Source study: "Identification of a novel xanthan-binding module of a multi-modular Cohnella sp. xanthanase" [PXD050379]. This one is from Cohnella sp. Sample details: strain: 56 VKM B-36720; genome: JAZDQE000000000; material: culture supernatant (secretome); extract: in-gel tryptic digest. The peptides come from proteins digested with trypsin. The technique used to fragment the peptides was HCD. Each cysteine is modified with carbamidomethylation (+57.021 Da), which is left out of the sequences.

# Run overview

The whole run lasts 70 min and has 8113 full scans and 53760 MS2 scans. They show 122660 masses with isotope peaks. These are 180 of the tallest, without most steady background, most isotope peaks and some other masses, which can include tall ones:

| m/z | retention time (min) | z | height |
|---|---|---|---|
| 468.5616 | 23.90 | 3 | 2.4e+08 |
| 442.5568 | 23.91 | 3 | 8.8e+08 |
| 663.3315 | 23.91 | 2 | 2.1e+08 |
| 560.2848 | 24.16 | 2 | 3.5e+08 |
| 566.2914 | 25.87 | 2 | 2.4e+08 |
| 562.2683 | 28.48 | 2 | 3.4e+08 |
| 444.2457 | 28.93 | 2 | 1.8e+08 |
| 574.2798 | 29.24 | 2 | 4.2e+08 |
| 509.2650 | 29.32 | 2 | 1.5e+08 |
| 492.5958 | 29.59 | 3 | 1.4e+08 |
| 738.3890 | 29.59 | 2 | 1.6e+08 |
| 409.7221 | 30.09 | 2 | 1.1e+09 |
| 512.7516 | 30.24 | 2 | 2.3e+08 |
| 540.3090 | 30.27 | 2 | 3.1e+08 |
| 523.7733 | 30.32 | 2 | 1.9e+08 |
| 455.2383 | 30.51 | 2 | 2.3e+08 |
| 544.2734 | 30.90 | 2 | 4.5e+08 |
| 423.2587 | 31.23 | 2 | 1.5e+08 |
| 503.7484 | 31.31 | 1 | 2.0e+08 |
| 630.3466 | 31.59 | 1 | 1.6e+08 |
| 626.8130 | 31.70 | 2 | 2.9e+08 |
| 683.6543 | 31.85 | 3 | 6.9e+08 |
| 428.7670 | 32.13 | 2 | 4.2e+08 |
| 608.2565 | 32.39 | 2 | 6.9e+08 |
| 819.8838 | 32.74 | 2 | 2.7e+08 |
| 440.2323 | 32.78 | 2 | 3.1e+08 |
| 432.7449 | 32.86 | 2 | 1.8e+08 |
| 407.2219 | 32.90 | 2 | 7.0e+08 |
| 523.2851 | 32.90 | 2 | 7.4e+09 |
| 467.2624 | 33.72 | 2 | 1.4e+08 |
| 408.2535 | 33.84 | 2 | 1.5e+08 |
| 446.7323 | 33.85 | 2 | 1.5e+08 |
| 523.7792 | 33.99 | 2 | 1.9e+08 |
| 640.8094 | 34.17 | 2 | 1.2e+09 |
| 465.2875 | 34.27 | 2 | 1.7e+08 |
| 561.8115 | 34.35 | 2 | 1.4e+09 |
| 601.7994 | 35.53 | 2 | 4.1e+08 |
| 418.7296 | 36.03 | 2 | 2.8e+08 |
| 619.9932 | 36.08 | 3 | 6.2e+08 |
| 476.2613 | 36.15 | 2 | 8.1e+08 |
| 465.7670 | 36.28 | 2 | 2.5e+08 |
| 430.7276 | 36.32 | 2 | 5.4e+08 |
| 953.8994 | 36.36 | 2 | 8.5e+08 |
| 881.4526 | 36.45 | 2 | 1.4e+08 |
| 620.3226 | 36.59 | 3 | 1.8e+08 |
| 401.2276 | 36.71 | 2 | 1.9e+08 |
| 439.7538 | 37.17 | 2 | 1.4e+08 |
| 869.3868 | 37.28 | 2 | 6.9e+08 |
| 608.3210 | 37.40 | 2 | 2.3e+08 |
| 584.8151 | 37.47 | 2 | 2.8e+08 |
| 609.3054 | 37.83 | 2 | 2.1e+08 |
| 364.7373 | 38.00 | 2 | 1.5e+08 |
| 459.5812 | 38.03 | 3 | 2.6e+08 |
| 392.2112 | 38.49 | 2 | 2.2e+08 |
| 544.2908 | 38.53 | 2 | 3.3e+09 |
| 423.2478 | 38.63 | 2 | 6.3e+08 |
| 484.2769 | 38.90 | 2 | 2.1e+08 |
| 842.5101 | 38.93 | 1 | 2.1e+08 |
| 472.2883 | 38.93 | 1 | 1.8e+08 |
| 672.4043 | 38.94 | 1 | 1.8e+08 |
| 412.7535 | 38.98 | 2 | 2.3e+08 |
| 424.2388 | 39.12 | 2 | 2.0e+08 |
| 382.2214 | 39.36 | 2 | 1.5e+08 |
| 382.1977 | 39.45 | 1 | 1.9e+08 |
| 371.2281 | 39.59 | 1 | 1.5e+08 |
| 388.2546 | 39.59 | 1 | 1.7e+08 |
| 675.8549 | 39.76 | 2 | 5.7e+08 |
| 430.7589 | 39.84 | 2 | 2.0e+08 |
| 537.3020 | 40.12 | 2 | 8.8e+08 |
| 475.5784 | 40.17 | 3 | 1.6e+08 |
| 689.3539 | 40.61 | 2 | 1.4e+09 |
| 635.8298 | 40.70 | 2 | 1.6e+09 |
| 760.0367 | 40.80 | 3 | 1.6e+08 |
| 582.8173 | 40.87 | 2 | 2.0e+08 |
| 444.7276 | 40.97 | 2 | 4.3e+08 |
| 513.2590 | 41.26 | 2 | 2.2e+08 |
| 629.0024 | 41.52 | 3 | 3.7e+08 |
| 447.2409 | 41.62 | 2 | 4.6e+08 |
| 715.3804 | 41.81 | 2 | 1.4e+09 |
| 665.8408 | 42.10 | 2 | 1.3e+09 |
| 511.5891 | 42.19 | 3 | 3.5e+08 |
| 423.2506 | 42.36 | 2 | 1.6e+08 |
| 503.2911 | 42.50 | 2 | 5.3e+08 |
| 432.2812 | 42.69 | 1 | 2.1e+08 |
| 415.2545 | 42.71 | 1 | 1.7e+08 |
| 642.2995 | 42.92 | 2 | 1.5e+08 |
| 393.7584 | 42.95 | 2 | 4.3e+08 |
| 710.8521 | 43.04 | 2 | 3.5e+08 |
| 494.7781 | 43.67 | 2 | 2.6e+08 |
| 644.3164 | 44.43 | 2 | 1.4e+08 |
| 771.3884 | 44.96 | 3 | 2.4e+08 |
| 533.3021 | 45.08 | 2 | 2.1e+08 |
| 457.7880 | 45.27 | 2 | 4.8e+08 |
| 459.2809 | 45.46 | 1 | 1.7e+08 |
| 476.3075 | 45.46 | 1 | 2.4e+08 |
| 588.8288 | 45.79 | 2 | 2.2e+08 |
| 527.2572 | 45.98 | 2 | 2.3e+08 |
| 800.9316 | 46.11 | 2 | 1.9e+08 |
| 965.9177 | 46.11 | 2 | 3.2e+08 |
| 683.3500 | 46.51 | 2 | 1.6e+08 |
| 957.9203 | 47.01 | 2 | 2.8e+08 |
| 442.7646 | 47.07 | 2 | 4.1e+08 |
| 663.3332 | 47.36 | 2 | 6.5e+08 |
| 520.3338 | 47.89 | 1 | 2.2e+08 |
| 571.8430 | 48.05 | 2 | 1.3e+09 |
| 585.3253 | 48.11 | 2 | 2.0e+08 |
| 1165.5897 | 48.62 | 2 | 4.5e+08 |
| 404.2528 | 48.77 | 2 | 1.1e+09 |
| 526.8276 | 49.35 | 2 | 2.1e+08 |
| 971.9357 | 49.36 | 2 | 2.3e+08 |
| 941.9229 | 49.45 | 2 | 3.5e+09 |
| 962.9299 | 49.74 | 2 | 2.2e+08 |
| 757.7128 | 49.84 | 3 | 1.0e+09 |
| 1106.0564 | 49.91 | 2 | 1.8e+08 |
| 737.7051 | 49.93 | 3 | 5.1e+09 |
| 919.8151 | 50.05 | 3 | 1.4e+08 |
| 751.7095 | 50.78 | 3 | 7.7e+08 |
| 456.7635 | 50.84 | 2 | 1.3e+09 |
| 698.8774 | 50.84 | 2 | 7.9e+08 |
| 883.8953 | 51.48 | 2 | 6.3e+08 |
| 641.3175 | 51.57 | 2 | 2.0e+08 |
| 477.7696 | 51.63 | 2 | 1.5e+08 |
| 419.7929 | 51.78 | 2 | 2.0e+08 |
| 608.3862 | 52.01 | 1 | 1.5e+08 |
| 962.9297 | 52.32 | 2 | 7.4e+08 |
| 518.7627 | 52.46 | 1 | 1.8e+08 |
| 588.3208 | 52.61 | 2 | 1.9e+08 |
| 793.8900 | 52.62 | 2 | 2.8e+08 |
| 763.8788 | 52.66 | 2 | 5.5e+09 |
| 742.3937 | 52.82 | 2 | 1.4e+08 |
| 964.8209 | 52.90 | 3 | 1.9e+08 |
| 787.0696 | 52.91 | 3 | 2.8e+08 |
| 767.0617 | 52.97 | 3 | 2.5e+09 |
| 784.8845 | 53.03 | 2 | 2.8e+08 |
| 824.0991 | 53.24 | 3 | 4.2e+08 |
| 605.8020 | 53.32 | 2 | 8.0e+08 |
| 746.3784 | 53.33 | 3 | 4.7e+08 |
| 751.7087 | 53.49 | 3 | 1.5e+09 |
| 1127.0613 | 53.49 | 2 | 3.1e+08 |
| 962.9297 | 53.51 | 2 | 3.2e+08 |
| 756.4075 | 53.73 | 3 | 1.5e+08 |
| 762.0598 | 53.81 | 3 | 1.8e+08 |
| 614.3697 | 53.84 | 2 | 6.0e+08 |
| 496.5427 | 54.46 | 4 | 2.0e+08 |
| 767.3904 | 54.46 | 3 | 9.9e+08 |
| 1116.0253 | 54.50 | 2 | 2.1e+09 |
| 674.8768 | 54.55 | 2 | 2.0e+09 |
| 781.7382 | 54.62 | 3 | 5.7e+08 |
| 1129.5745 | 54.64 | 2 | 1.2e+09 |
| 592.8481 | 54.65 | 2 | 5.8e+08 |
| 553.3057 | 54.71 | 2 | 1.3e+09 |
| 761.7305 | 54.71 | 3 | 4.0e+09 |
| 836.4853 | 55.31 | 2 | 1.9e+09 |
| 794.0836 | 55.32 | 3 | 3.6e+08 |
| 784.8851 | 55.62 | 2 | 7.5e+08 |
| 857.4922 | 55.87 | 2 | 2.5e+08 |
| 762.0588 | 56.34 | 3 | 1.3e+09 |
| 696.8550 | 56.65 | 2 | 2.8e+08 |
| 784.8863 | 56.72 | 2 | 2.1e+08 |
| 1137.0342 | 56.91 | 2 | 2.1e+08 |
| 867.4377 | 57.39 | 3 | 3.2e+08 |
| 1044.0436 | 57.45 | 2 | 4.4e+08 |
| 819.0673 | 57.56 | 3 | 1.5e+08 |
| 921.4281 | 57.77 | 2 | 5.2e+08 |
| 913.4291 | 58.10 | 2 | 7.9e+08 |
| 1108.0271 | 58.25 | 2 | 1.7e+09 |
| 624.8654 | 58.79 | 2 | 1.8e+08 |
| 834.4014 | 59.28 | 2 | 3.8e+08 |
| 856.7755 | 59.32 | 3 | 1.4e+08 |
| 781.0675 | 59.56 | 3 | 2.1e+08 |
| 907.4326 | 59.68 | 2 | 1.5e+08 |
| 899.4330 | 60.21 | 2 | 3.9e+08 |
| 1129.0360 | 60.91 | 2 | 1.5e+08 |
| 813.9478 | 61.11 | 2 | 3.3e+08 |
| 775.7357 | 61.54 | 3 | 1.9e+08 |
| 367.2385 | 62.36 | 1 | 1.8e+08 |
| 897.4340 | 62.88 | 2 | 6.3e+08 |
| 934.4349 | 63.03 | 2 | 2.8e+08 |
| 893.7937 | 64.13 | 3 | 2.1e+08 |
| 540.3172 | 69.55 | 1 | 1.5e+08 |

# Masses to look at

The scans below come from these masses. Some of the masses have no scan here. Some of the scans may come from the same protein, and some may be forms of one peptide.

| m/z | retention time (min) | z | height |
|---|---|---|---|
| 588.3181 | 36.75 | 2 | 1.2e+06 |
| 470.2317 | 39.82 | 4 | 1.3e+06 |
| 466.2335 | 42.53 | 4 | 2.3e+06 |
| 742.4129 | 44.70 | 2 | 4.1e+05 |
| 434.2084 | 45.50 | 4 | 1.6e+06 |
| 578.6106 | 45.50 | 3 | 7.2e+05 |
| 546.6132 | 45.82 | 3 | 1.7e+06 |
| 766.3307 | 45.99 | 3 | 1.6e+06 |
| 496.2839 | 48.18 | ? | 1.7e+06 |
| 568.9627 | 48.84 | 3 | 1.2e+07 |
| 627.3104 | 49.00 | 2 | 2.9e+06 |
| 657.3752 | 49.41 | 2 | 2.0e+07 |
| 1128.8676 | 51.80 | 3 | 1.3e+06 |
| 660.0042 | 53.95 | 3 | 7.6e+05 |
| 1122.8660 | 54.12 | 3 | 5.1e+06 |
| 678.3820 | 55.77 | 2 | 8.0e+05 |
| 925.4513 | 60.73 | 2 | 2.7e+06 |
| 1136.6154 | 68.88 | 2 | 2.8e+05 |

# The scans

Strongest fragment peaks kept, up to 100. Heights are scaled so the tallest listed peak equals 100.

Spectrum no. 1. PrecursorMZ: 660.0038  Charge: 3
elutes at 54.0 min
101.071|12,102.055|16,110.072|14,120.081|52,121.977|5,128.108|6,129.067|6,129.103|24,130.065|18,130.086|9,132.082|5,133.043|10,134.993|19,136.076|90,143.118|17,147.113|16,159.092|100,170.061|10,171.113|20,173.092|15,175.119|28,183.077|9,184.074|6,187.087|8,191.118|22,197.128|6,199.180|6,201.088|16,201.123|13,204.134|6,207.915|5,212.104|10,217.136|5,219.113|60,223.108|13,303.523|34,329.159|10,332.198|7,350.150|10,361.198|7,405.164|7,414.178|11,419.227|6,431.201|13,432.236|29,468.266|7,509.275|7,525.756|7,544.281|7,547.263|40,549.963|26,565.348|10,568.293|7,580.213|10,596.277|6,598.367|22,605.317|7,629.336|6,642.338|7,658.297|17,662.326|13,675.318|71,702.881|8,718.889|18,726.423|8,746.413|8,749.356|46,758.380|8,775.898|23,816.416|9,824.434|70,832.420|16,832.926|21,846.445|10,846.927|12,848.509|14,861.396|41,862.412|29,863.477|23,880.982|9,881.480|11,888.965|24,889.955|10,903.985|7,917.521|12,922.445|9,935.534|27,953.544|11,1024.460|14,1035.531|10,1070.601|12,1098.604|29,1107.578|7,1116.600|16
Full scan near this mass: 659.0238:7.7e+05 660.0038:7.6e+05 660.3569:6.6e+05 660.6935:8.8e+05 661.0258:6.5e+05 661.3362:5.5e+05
Peptide: EAILRPSVSYWQDAWR isolated at M+1
Assignment confidence: secure
Explained peaks: 101.071 imm Q; 102.055 a1; 136.076 imm Y; 159.092 imm W; 173.092 a2; 175.119 y1; 183.077 b2-H2O; 201.088 b2; 329.159 y5-H2O 2+; 332.198 b6-NH3 2+; 350.150 int(YW); 361.198 y2; 431.201 y6 2+; 432.236 y3; 468.266 b9-H2O 2+; 547.263 y4; 565.348 b5-H2O; 658.297 y5-NH3; 675.318 y5; 832.420 y13 2+; 832.926 y13 2+ isotope; 848.509 b8-H2O; 861.396 y6; 888.965 y14 2+; 935.534 b9-H2O; 953.544 b9; 1024.460 y7; 1098.604 b10-H2O; 1116.600 b10

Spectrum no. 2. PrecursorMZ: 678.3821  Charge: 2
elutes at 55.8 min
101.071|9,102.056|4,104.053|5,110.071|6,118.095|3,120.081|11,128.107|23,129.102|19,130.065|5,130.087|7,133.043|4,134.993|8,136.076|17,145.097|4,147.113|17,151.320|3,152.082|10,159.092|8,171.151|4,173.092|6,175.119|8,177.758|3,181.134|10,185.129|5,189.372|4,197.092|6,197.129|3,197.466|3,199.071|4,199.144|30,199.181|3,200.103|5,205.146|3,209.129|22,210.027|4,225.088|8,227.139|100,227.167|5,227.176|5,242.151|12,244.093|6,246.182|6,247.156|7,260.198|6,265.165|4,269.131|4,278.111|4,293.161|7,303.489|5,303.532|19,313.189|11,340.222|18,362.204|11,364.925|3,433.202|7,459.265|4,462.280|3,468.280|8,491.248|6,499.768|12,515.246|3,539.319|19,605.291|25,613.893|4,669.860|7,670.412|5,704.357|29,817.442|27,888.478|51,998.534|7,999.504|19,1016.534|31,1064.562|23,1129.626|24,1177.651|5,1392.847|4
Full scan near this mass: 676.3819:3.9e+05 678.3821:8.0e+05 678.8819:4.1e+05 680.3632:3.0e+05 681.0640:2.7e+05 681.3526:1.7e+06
Peptide: [Acetyl]-LAIQALVNESQK
Assignment confidence: probable
Explained peaks: 101.071 imm Q; 102.056 imm E; 128.107 a1; 129.102 y1-H2O; 130.087 y1-NH3; 147.113 y1; 185.129 int(AI); 199.144 a2; 200.103 int(QA); 209.129 b2-H2O; 227.139 b2; 242.151 int(IQ); 244.093 int(NE); 313.189 int(AIQ); 340.222 b3; 362.204 y3; 468.280 b4; 491.248 y4; 499.768 y9-H2O 2+; 539.319 b5; 605.291 y5; 704.357 y6; 817.442 y7; 888.478 y8; 998.534 y9-H2O; 999.504 y9-NH3; 1016.534 y9; 1064.562 b10-NH3; 1129.626 y10

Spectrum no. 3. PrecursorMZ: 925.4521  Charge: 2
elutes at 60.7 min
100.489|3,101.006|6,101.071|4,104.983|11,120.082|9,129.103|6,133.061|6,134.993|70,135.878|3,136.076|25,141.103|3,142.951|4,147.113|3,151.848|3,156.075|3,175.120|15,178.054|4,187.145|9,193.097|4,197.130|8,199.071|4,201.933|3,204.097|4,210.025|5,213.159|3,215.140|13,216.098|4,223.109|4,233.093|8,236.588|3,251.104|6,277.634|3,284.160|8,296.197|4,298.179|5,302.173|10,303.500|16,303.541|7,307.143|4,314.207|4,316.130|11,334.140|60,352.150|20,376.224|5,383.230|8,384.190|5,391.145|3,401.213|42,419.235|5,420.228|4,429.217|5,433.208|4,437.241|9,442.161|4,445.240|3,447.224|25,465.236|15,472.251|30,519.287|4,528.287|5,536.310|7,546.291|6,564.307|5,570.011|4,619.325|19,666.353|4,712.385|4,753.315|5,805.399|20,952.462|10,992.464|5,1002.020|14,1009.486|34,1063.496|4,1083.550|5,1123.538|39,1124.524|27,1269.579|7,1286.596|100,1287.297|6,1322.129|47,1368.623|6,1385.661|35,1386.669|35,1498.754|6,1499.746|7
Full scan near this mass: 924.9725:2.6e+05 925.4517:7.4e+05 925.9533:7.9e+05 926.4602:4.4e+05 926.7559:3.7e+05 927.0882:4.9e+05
Peptide: YSTLVYNGFWFAPER
Assignment confidence: secure
Explained peaks: 120.082 imm F; 136.076 imm Y; 175.120 y1; 187.145 int(TL-CO); 197.130 int(TL-H2O); 213.159 int(LV); 215.140 int(TL); 223.109 a2; 233.093 b2-H2O; 251.104 b2; 284.160 int(STL-H2O); 296.197 int(TLV-H2O); 302.173 int(STL); 314.207 int(TLV); 334.140 b3-H2O; 352.150 b3; 376.224 int(LVY); 384.190 y3-NH3; 401.213 y3; 437.241 a4; 447.224 b4-H2O; 465.236 b4; 472.251 y4; 536.310 a5; 546.291 b5-H2O; 564.307 b5; 619.325 y5; 805.399 y6; 952.462 y7; 992.464 y8-NH3; 1009.486 y8; 1123.538 y9; 1269.579 y10-NH3; 1286.596 y10; 1368.623 y11-NH3; 1385.661 y11; 1386.669 y11 isotope; 1498.754 y12; 1499.746 y12 isotope

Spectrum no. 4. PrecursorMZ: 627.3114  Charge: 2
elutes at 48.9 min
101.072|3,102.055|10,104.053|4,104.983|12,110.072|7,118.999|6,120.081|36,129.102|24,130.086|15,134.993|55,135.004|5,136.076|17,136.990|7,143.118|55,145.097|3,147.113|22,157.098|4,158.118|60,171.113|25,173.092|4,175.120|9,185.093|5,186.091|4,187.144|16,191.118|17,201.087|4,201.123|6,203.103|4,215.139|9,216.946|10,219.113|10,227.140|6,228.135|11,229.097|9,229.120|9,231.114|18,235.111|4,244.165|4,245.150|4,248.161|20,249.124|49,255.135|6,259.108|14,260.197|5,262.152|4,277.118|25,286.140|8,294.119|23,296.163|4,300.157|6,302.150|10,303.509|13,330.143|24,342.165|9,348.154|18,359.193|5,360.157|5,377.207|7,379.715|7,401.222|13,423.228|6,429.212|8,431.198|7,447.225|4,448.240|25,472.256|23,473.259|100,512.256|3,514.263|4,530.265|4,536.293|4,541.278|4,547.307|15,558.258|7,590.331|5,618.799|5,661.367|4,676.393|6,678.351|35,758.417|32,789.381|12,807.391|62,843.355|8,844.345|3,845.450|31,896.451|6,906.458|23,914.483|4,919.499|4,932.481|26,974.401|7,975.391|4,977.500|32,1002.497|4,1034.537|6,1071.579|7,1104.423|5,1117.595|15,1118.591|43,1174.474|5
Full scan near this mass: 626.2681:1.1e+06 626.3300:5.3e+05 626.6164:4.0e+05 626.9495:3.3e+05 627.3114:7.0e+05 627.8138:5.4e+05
Peptide: EFAVEMVAETK
Assignment confidence: secure
Explained peaks: 102.055 a1; 104.053 imm M; 120.081 imm F; 129.102 y1-H2O; 130.086 y1-NH3; 147.113 y1; 248.161 y2; 249.124 a2; 259.108 b2-H2O; 277.118 b2; 300.157 int(AVE); 330.143 b3-H2O; 348.154 b3; 359.193 y3-H2O; 360.157 int(VEM); 377.207 y3; 429.212 b4-H2O; 431.198 int(AVEM); 447.225 b4; 448.240 y4; 547.307 y5; 558.258 b5-H2O; 618.799 prec-NH3 2+; 678.351 y6; 789.381 y7-H2O; 807.391 y7; 906.458 y8; 977.500 y9

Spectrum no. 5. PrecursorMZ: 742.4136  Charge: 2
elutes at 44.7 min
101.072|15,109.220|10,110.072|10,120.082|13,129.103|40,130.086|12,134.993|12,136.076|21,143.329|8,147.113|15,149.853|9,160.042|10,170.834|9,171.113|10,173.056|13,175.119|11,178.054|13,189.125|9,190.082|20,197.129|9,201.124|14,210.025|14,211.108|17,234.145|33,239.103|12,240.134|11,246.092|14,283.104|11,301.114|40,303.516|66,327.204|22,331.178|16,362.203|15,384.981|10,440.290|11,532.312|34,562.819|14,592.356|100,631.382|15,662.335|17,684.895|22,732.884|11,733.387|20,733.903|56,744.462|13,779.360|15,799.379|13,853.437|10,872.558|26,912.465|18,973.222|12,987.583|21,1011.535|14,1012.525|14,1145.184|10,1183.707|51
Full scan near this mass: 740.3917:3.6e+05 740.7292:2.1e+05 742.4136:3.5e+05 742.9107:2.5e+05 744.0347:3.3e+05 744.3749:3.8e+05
Peptide: DGQPVDKLVGLQSK
Assignment confidence: secure
Explained peaks: 101.072 imm Q; 129.103 y1-H2O; 130.086 y1-NH3; 147.113 y1; 171.113 int(GL); 173.056 b2; 197.129 int(PV); 234.145 y2; 283.104 b3-H2O; 301.114 b3; 362.203 y3; 532.312 y5; 592.356 y11 2+; 631.382 y6; 684.895 y13 2+; 733.903 prec-NH3 2+; 744.462 y7; 853.437 b8; 872.558 y8; 987.583 y9; 1183.707 y11

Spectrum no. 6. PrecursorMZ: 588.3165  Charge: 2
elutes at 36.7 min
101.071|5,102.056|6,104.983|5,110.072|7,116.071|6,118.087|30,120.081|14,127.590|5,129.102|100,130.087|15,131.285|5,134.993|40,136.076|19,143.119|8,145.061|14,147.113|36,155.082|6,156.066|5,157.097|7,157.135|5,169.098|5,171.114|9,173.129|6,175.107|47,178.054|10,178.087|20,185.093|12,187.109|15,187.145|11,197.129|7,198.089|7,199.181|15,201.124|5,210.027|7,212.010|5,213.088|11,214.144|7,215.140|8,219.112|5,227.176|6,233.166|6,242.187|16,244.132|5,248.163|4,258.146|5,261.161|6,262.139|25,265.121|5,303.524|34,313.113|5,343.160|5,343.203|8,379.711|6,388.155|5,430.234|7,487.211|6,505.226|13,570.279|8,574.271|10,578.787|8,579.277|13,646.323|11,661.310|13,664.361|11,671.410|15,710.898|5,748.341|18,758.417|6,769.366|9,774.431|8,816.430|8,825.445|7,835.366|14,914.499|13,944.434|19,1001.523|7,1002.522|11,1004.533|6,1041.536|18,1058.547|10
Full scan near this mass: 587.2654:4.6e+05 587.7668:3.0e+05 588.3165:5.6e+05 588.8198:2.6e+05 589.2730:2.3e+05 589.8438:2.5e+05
Peptide: LKVSSGVN[Deamidated]GASGV
Assignment confidence: probable
Explained peaks: 118.087 y1; 157.097 y2-H2O; 175.107 y2; 242.187 b2; 244.132 y3-H2O; 262.139 y3; 343.160 int(VN[Deamidated]GA); 487.211 y6-H2O; 505.226 y6; 661.310 y8; 671.410 b7; 748.341 y9; 825.445 b9-H2O; 835.366 y10; 914.499 b10; 1001.523 b11; 1041.536 b12-NH3; 1058.547 b12

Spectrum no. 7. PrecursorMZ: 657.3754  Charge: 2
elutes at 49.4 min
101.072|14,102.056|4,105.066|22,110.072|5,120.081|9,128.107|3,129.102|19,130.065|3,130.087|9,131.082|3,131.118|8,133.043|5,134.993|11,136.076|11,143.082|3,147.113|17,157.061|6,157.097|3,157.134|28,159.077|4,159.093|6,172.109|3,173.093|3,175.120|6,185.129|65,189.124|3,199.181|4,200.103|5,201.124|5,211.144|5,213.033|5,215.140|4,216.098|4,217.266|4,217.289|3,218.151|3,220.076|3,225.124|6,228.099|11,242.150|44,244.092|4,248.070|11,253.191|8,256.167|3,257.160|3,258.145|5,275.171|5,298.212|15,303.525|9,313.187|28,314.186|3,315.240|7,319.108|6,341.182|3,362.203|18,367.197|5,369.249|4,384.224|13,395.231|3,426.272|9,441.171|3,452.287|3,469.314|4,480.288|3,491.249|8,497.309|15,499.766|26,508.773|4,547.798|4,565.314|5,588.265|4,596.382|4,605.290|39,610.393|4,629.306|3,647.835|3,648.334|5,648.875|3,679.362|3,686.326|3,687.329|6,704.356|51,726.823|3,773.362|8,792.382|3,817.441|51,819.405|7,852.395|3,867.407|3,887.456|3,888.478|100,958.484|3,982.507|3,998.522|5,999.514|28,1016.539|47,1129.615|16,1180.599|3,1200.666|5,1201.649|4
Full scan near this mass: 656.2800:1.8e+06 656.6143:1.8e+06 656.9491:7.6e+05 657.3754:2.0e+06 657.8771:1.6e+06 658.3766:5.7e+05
Compared with scan 2, this peptide measures about 42.01 Da lighter. The peaks in common include that scan's y3, y4, y5, y6, y7, y8, y9 and y10. Moved by the same mass: that scan's b2 to 185.129, b3 to 298.212, b4 to 426.272, b5 to 497.309.
Peptide: LAIQALVNESQK
Assignment confidence: secure
Explained peaks: 101.072 imm Q; 102.056 imm E; 129.102 y1-H2O; 130.087 y1-NH3; 147.113 y1; 157.134 a2; 172.109 int(QA-CO); 185.129 b2; 200.103 int(QA); 216.098 int(SQ); 242.150 int(IQ); 244.092 int(NE); 257.160 y2-H2O; 258.145 y2-NH3; 275.171 y2; 298.212 b3; 313.187 int(AIQ); 362.203 y3; 384.224 int(AIQA); 426.272 b4; 469.314 a5; 491.249 y4; 497.309 b5; 499.766 y9-H2O 2+; 508.773 y9 2+; 565.314 y10 2+; 588.265 y5-NH3; 605.290 y5; 610.393 b6; 687.329 y6-NH3; 704.356 y6; 817.441 y7; 888.478 y8; 998.522 y9-H2O; 999.514 y9-NH3; 1016.539 y9; 1129.615 y10; 1200.666 y11

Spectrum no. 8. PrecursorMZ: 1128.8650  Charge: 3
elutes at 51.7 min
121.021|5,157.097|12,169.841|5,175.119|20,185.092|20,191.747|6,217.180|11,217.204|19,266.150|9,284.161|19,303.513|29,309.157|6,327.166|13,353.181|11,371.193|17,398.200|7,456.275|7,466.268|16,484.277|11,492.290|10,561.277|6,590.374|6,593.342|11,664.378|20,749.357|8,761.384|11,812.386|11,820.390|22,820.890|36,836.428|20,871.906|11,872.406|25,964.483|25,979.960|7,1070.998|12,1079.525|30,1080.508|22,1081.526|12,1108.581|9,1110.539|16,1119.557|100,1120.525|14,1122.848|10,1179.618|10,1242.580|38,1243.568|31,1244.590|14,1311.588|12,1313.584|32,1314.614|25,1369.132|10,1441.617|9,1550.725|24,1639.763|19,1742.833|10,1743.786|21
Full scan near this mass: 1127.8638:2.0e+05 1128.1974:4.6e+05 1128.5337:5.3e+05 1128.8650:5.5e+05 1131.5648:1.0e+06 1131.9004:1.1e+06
Peptide: SPVSLYNPHIATM[Oxidation]EADPTQAYDQGDATGFIR isolated at M+3
Assignment confidence: favoured
Other possibilities: SPVSLYNPHIATM[Oxidation]EADPTQ[Deamidated]AYDQGDATGFIR isolated at M+2, outside chance
Deamidation and a 13C precursor both add about 1 Da.
Explained peaks, taking the likeliest candidate: 157.097 a2; 175.119 y1; 185.092 b2; 266.150 b3-H2O; 284.161 b3; 309.157 int(PTQ-H2O); 327.166 int(PTQ); 353.181 b4-H2O; 371.193 b4; 466.268 b5-H2O; 484.277 b5; 492.290 y4; 593.342 y5; 664.378 y6; 761.384 b7; 820.390 y15 2+; 820.890 y15 2+ isotope; 836.428 y8; 871.906 b16 2+; 872.406 b16 2+ isotope; 964.483 y9; 1108.581 b10; 1179.618 b11; 1242.580 y11; 1639.763 y15

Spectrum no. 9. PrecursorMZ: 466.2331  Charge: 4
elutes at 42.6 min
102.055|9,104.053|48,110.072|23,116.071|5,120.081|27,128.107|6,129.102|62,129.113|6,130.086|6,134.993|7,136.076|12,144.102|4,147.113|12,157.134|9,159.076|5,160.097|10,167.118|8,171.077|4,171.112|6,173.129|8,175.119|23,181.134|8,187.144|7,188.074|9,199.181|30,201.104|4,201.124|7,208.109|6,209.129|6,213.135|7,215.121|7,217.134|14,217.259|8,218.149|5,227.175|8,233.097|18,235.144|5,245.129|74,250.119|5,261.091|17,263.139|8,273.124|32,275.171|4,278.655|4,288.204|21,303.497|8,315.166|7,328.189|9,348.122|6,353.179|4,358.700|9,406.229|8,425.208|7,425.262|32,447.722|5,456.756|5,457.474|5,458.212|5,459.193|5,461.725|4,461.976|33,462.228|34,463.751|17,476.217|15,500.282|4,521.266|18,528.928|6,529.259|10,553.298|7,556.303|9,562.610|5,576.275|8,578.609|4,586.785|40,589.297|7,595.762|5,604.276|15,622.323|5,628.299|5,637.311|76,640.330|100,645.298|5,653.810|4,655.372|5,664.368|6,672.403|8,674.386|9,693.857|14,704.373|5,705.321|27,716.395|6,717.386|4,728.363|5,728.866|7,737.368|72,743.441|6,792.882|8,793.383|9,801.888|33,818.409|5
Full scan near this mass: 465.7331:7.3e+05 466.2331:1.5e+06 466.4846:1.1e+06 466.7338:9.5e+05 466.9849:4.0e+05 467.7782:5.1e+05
Peptide: KMESLTMDRDVMHLR
Assignment confidence: secure
Explained peaks: 102.055 imm E; 104.053 imm M; 110.072 imm H; 129.113 imm R; 173.129 int(SL-CO); 175.119 y1; 201.124 int(SL); 213.135 y3 2+; 233.097 int(TM); 261.091 int(ME); 278.655 y4 2+; 288.204 y2; 328.189 y5 2+; 348.122 int(MES); 425.208 y10 3+; 425.262 y3; 459.193 b4-NH3; 461.725 prec-H2O 4+; 461.976 prec-NH3 4+; 462.228 prec-NH3 4+ isotope; 463.751 y7 2+; 476.217 b4; 521.266 y8 2+; 556.303 y4; 578.609 y14 3+; 586.785 y9 2+; 589.297 b5; 595.762 b10-NH3 2+; 604.276 b10 2+; 628.299 y10-H2O 2+; 637.311 y10 2+; 645.298 b11-NH3 2+; 653.810 b11 2+; 655.372 y5; 693.857 y11 2+; 728.363 y12-H2O 2+; 728.866 y12-H2O 2+ isotope; 737.368 y12 2+; 792.882 y13-H2O 2+; 793.383 y13-NH3 2+; 801.888 y13 2+

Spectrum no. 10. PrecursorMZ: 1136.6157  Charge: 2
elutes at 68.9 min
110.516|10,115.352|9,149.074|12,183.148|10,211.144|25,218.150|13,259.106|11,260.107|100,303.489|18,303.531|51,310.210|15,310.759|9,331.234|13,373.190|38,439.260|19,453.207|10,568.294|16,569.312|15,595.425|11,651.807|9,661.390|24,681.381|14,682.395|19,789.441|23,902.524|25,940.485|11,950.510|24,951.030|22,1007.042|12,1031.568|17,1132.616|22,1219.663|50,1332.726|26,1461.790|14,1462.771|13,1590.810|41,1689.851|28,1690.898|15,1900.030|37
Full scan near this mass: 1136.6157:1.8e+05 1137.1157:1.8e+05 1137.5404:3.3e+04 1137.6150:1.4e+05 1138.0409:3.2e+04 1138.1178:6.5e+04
Peptide: MQLPIVEELSSE[Methyl]LQGTATIAK
Assignment confidence: favoured
Explained peaks: 183.148 int(LP-CO); 211.144 int(LP); 218.150 y2; 260.107 b2; 310.210 int(PIV); 331.234 y3; 373.190 b3; 568.294 int(PIVEE); 661.390 y7; 681.381 int(PIVEEL); 682.395 b6; 789.441 y8; 902.524 y9; 940.485 b8; 950.510 y18 2+; 1007.042 y19 2+; 1132.616 y11; 1219.663 y12; 1332.726 y13; 1461.790 y14; 1590.810 y15; 1900.030 y18

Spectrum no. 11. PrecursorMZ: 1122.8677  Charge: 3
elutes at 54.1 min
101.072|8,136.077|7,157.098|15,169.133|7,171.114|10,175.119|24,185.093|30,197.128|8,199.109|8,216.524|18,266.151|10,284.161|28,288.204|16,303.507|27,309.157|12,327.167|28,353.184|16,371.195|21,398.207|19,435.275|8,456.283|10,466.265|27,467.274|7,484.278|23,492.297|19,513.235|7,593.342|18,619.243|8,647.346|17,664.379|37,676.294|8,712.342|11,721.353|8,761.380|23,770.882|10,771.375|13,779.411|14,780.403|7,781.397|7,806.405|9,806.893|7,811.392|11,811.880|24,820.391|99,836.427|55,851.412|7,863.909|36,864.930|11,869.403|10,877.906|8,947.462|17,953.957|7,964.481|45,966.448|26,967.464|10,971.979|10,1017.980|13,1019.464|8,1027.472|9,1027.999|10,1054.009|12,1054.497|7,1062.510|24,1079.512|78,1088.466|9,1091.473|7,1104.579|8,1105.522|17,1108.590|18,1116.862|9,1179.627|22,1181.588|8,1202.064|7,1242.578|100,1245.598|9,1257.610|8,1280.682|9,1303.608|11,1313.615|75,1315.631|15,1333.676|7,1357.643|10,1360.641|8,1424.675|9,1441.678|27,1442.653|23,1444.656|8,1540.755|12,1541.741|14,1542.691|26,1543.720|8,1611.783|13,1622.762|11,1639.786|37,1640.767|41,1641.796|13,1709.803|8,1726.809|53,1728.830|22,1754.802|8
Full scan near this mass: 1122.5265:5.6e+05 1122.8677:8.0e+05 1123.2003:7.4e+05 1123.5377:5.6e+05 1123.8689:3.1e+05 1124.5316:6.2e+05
Peptide: SPVSLYNPHIATMEADPTQAYDQGDATGFIR isolated at M+1
Assignment confidence: secure
Explained peaks: 101.072 imm Q; 136.077 imm Y; 157.098 a2; 169.133 int(PV-CO); 171.114 int(PT-CO); 175.119 y1; 185.093 b2; 197.128 int(PV); 199.109 int(PT); 266.151 b3-H2O; 284.161 b3; 288.204 y2; 309.157 int(PTQ-H2O); 327.167 int(PTQ); 353.184 b4-H2O; 371.195 b4; 398.207 int(PTQA); 435.275 y3; 456.283 a5; 466.265 b5-H2O; 484.278 b5; 492.297 y4; 593.342 y5; 647.346 b6; 664.379 y6; 676.294 int(PTQAYD); 712.342 y13-H2O 2+; 721.353 y13 2+; 761.380 b7; 770.882 b14 2+; 779.411 y7; 806.405 b15 2+; 811.392 y15-H2O 2+; 811.880 y15-NH3 2+; 820.391 y15 2+; 836.427 y8; 863.909 b16 2+; 869.403 y16-NH3 2+; 877.906 y16 2+; 947.462 y9-NH3; 953.957 b18-H2O 2+; 964.481 y9; 1017.980 b19-H2O 2+; 1054.009 b20-NH3 2+; 1062.510 b20 2+; 1079.512 y10; 1108.590 b10; 1116.862 prec-NH3 3+; 1179.627 b11; 1242.578 y11; 1280.682 b12; 1313.615 y12; 1441.678 y13; 1540.755 b14; 1541.741 y28 2+; 1542.691 y14; 1611.783 b15; 1622.762 y15-NH3; 1639.786 y15; 1709.803 b16-NH3; 1726.809 b16; 1754.802 y16

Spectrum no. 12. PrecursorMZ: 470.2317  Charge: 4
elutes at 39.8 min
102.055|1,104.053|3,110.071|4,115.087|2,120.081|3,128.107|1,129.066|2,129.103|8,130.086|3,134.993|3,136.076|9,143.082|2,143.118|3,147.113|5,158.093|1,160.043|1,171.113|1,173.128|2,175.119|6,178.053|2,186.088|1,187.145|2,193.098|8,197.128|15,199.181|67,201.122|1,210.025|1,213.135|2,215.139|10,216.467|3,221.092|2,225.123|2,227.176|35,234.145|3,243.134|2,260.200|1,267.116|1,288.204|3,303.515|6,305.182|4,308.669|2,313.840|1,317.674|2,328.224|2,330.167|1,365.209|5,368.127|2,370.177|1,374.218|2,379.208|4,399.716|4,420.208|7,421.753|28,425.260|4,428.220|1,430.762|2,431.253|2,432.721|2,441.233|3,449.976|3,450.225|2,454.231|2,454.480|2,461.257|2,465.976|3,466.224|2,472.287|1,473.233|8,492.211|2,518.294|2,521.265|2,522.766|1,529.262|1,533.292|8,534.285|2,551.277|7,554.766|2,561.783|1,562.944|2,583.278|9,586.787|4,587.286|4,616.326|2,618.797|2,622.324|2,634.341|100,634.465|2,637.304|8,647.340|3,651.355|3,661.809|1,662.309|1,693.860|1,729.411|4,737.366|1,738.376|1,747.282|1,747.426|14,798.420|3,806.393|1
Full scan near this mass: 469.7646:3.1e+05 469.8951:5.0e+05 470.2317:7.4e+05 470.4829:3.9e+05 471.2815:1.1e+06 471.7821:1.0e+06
Against scan 9, the neutral mass is about 15.99 Da heavier. Recurring here: that scan's y2, y3, y3 2+, y8 2+, y9 2+, y10 2+, y11 2+ and y12 2+. Moved by the same mass, divided by the ion's charge: scan 9's b4 to 492.211, b11 2+ to 661.809.
Peptide: KM[Oxidation]ESLTMDRDVMHLR
Assignment confidence: probable
Explained peaks: 102.055 imm E; 104.053 imm M; 110.071 imm H; 158.093 y1-NH3; 175.119 y1; 213.135 y3 2+; 288.204 y2; 370.177 b9 3+; 425.260 y3; 454.231 prec-CH4SO 4+; 454.480 prec-CH4SO 4+ isotope; 465.976 prec-NH3 4+; 466.224 prec-NH3 4+ isotope; 492.211 b4; 521.265 y8 2+; 554.766 b9 2+; 586.787 y9 2+; 587.286 b5-H2O; 637.304 y10 2+; 661.809 b11 2+; 662.309 b11 2+ isotope; 693.860 y11 2+; 737.366 y12 2+

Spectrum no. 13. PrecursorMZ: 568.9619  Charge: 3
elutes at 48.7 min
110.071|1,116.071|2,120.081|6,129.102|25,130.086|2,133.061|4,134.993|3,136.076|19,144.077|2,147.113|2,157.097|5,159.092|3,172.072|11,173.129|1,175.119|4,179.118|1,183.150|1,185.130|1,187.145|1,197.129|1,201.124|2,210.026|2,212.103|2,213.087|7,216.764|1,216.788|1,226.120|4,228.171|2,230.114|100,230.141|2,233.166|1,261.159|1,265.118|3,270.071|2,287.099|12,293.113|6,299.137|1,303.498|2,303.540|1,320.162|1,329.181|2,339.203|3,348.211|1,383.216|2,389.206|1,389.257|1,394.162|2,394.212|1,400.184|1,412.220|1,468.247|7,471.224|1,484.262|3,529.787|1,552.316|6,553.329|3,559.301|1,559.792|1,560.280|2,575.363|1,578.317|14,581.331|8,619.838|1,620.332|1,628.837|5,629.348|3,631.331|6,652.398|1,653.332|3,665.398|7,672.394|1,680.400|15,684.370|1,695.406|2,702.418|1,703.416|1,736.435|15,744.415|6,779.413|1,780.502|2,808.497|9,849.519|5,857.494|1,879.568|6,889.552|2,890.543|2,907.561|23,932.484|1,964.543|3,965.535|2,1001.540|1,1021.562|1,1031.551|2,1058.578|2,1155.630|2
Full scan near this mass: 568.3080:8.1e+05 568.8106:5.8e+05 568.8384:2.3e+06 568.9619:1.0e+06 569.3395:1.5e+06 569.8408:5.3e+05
Peptide: GVYETPGGSILFTAHR
Assignment confidence: secure
Explained peaks: 110.071 imm H; 120.081 imm F; 129.102 a2; 136.076 imm Y; 157.097 b2; 175.119 y1; 212.103 int(PGG); 299.137 int(PGGS); 320.162 b3; 383.216 y3; 394.162 int(YET); 412.220 int(PGGSI); 484.262 y4; 529.787 y10 2+; 578.317 y11 2+; 619.838 y12-H2O 2+; 620.332 y12-NH3 2+; 628.837 y12 2+; 631.331 y5; 744.415 y6; 857.494 y7; 1058.578 y10; 1155.630 y11

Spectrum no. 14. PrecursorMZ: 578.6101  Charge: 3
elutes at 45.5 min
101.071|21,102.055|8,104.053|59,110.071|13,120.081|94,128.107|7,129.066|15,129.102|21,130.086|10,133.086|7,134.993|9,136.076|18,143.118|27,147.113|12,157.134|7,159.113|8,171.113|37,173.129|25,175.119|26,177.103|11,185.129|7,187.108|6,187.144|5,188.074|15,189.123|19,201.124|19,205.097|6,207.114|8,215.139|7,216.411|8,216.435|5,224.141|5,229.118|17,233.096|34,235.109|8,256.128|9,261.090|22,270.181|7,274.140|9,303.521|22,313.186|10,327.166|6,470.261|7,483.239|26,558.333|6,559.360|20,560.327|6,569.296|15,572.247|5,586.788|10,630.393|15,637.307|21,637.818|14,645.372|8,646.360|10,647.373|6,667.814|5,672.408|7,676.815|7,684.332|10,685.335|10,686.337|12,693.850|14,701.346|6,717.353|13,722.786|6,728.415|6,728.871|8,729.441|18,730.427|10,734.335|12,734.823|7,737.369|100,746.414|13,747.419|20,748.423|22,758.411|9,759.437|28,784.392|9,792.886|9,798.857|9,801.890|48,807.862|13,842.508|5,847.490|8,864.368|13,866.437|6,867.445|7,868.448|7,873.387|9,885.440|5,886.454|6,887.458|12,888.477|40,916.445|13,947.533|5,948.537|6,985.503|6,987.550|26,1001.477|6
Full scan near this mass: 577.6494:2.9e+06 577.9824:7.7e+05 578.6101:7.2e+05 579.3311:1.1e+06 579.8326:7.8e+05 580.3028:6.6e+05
Against scan 9, this peptide measures about 128.09 Da lighter. The peaks in common include that scan's y1, y9 2+, y10 2+, y11 2+, y12 2+ and y13 2+.
Peptide: MESLTMDRDVMHLR
Assignment confidence: probable
Explained peaks: 102.055 imm E; 104.053 imm M; 110.071 imm H; 175.119 y1; 233.096 a2; 261.090 b2; 586.788 y9 2+; 637.307 y10 2+; 685.335 y11-NH3 2+; 693.850 y11 2+; 737.369 y12 2+; 792.886 y13-H2O 2+; 801.890 y13 2+

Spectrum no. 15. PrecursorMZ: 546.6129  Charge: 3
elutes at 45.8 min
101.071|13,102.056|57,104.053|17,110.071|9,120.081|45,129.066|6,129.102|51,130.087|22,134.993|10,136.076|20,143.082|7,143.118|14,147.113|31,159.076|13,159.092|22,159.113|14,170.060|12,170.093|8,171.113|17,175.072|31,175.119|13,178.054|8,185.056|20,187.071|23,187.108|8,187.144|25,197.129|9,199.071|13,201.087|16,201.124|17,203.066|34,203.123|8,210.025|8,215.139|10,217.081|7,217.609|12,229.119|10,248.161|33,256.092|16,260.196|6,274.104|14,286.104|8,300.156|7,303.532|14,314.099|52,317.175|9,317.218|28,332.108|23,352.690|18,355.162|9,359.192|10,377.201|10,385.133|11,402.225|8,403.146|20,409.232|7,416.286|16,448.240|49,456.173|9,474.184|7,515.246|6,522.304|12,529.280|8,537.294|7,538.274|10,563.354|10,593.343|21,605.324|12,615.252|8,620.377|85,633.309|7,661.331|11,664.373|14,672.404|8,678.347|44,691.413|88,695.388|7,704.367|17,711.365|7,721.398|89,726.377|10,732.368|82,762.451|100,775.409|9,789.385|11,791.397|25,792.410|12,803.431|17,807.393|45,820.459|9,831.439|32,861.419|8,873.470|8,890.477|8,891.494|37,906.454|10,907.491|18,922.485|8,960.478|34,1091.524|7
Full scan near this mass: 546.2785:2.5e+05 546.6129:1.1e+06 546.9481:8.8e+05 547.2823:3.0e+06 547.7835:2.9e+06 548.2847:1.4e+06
Compared with scan 4, the neutral mass is about 384.21 Da heavier. Shared peaks include scan 4's y1, y2, y3, y4, y6, y7 and y8. Moved by the same mass: scan 4's b2 to 661.331 (b5 here), b3 to 732.368 (b6 here), b4 to 831.439 (b7 here).
Peptide: VEREFAVEMVAETK
Assignment confidence: secure
Explained peaks: 102.056 imm E; 104.053 imm M; 120.081 imm F; 129.102 y1-H2O; 130.087 y1-NH3; 147.113 y1; 201.124 a2; 229.119 b2; 248.161 y2; 300.156 int(AVE); 359.192 y3-H2O; 377.201 y3; 448.240 y4; 661.331 b5; 678.347 y6; 732.368 b6; 789.385 y7-H2O; 807.393 y7; 831.439 b7; 906.454 y8; 960.478 b8; 1091.524 b9

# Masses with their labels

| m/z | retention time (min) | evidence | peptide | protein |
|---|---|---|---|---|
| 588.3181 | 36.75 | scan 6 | LKVSSGVN[Deamidated]GASGV | argG |
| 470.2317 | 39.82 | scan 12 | KM[Oxidation]ESLTMDRDVMHLR | argG |
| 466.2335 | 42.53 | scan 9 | KMESLTMDRDVMHLR | argG |
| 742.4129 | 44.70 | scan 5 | DGQPVDKLVGLQSK | trxA |
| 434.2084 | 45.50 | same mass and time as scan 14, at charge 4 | MESLTMDRDVMHLR | argG |
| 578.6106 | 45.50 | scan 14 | MESLTMDRDVMHLR | argG |
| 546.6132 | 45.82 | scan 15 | VEREFAVEMVAETK | Spore coat protein E (A0A3D9JTR2) |
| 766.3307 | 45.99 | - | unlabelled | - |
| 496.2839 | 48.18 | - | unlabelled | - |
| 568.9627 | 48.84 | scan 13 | GVYETPGGSILFTAHR | argG |
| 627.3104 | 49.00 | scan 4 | EFAVEMVAETK | Spore coat protein E (A0A3D9JTR2) |
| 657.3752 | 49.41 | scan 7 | LAIQALVNESQK | argG |
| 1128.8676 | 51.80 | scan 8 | SPVSLYNPHIATM[Oxidation]EADPTQAYDQGDATGFIR isolated at M+3 (uncertain) | argG |
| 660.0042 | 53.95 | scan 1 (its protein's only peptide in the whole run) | EAILRPSVSYWQDAWR isolated at M+1 | ABC transporter permease (A0ABT6TM27) (rests on one peptide) |
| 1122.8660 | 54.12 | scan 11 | SPVSLYNPHIATMEADPTQAYDQGDATGFIR isolated at M+1 | argG |
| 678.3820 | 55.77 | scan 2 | [Acetyl]-LAIQALVNESQK | argG |
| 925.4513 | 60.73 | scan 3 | YSTLVYNGFWFAPER | argG |
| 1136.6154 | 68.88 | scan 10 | MQLPIVEELSSE[Methyl]LQGTATIAK (uncertain) | trxA, if the peptide is right |

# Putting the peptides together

- Scans 2, 3, 6, 7, 8, 9, 11, 12, 13 and 14: 7 peptides of Argininosuccinate synthase (argG, A0ABT6TX54, Cohnella hashimotonis). These scans cover residues 279-309, 316-342, 364-394 and 400-412 of its 412 residues.
- Scans 4 and 15: 2 peptides of Spore coat protein E (DFP98_10965, A0A3D9JTR2, Cohnella phaseoli). These scans cover residues 135-148 of its 187 residues.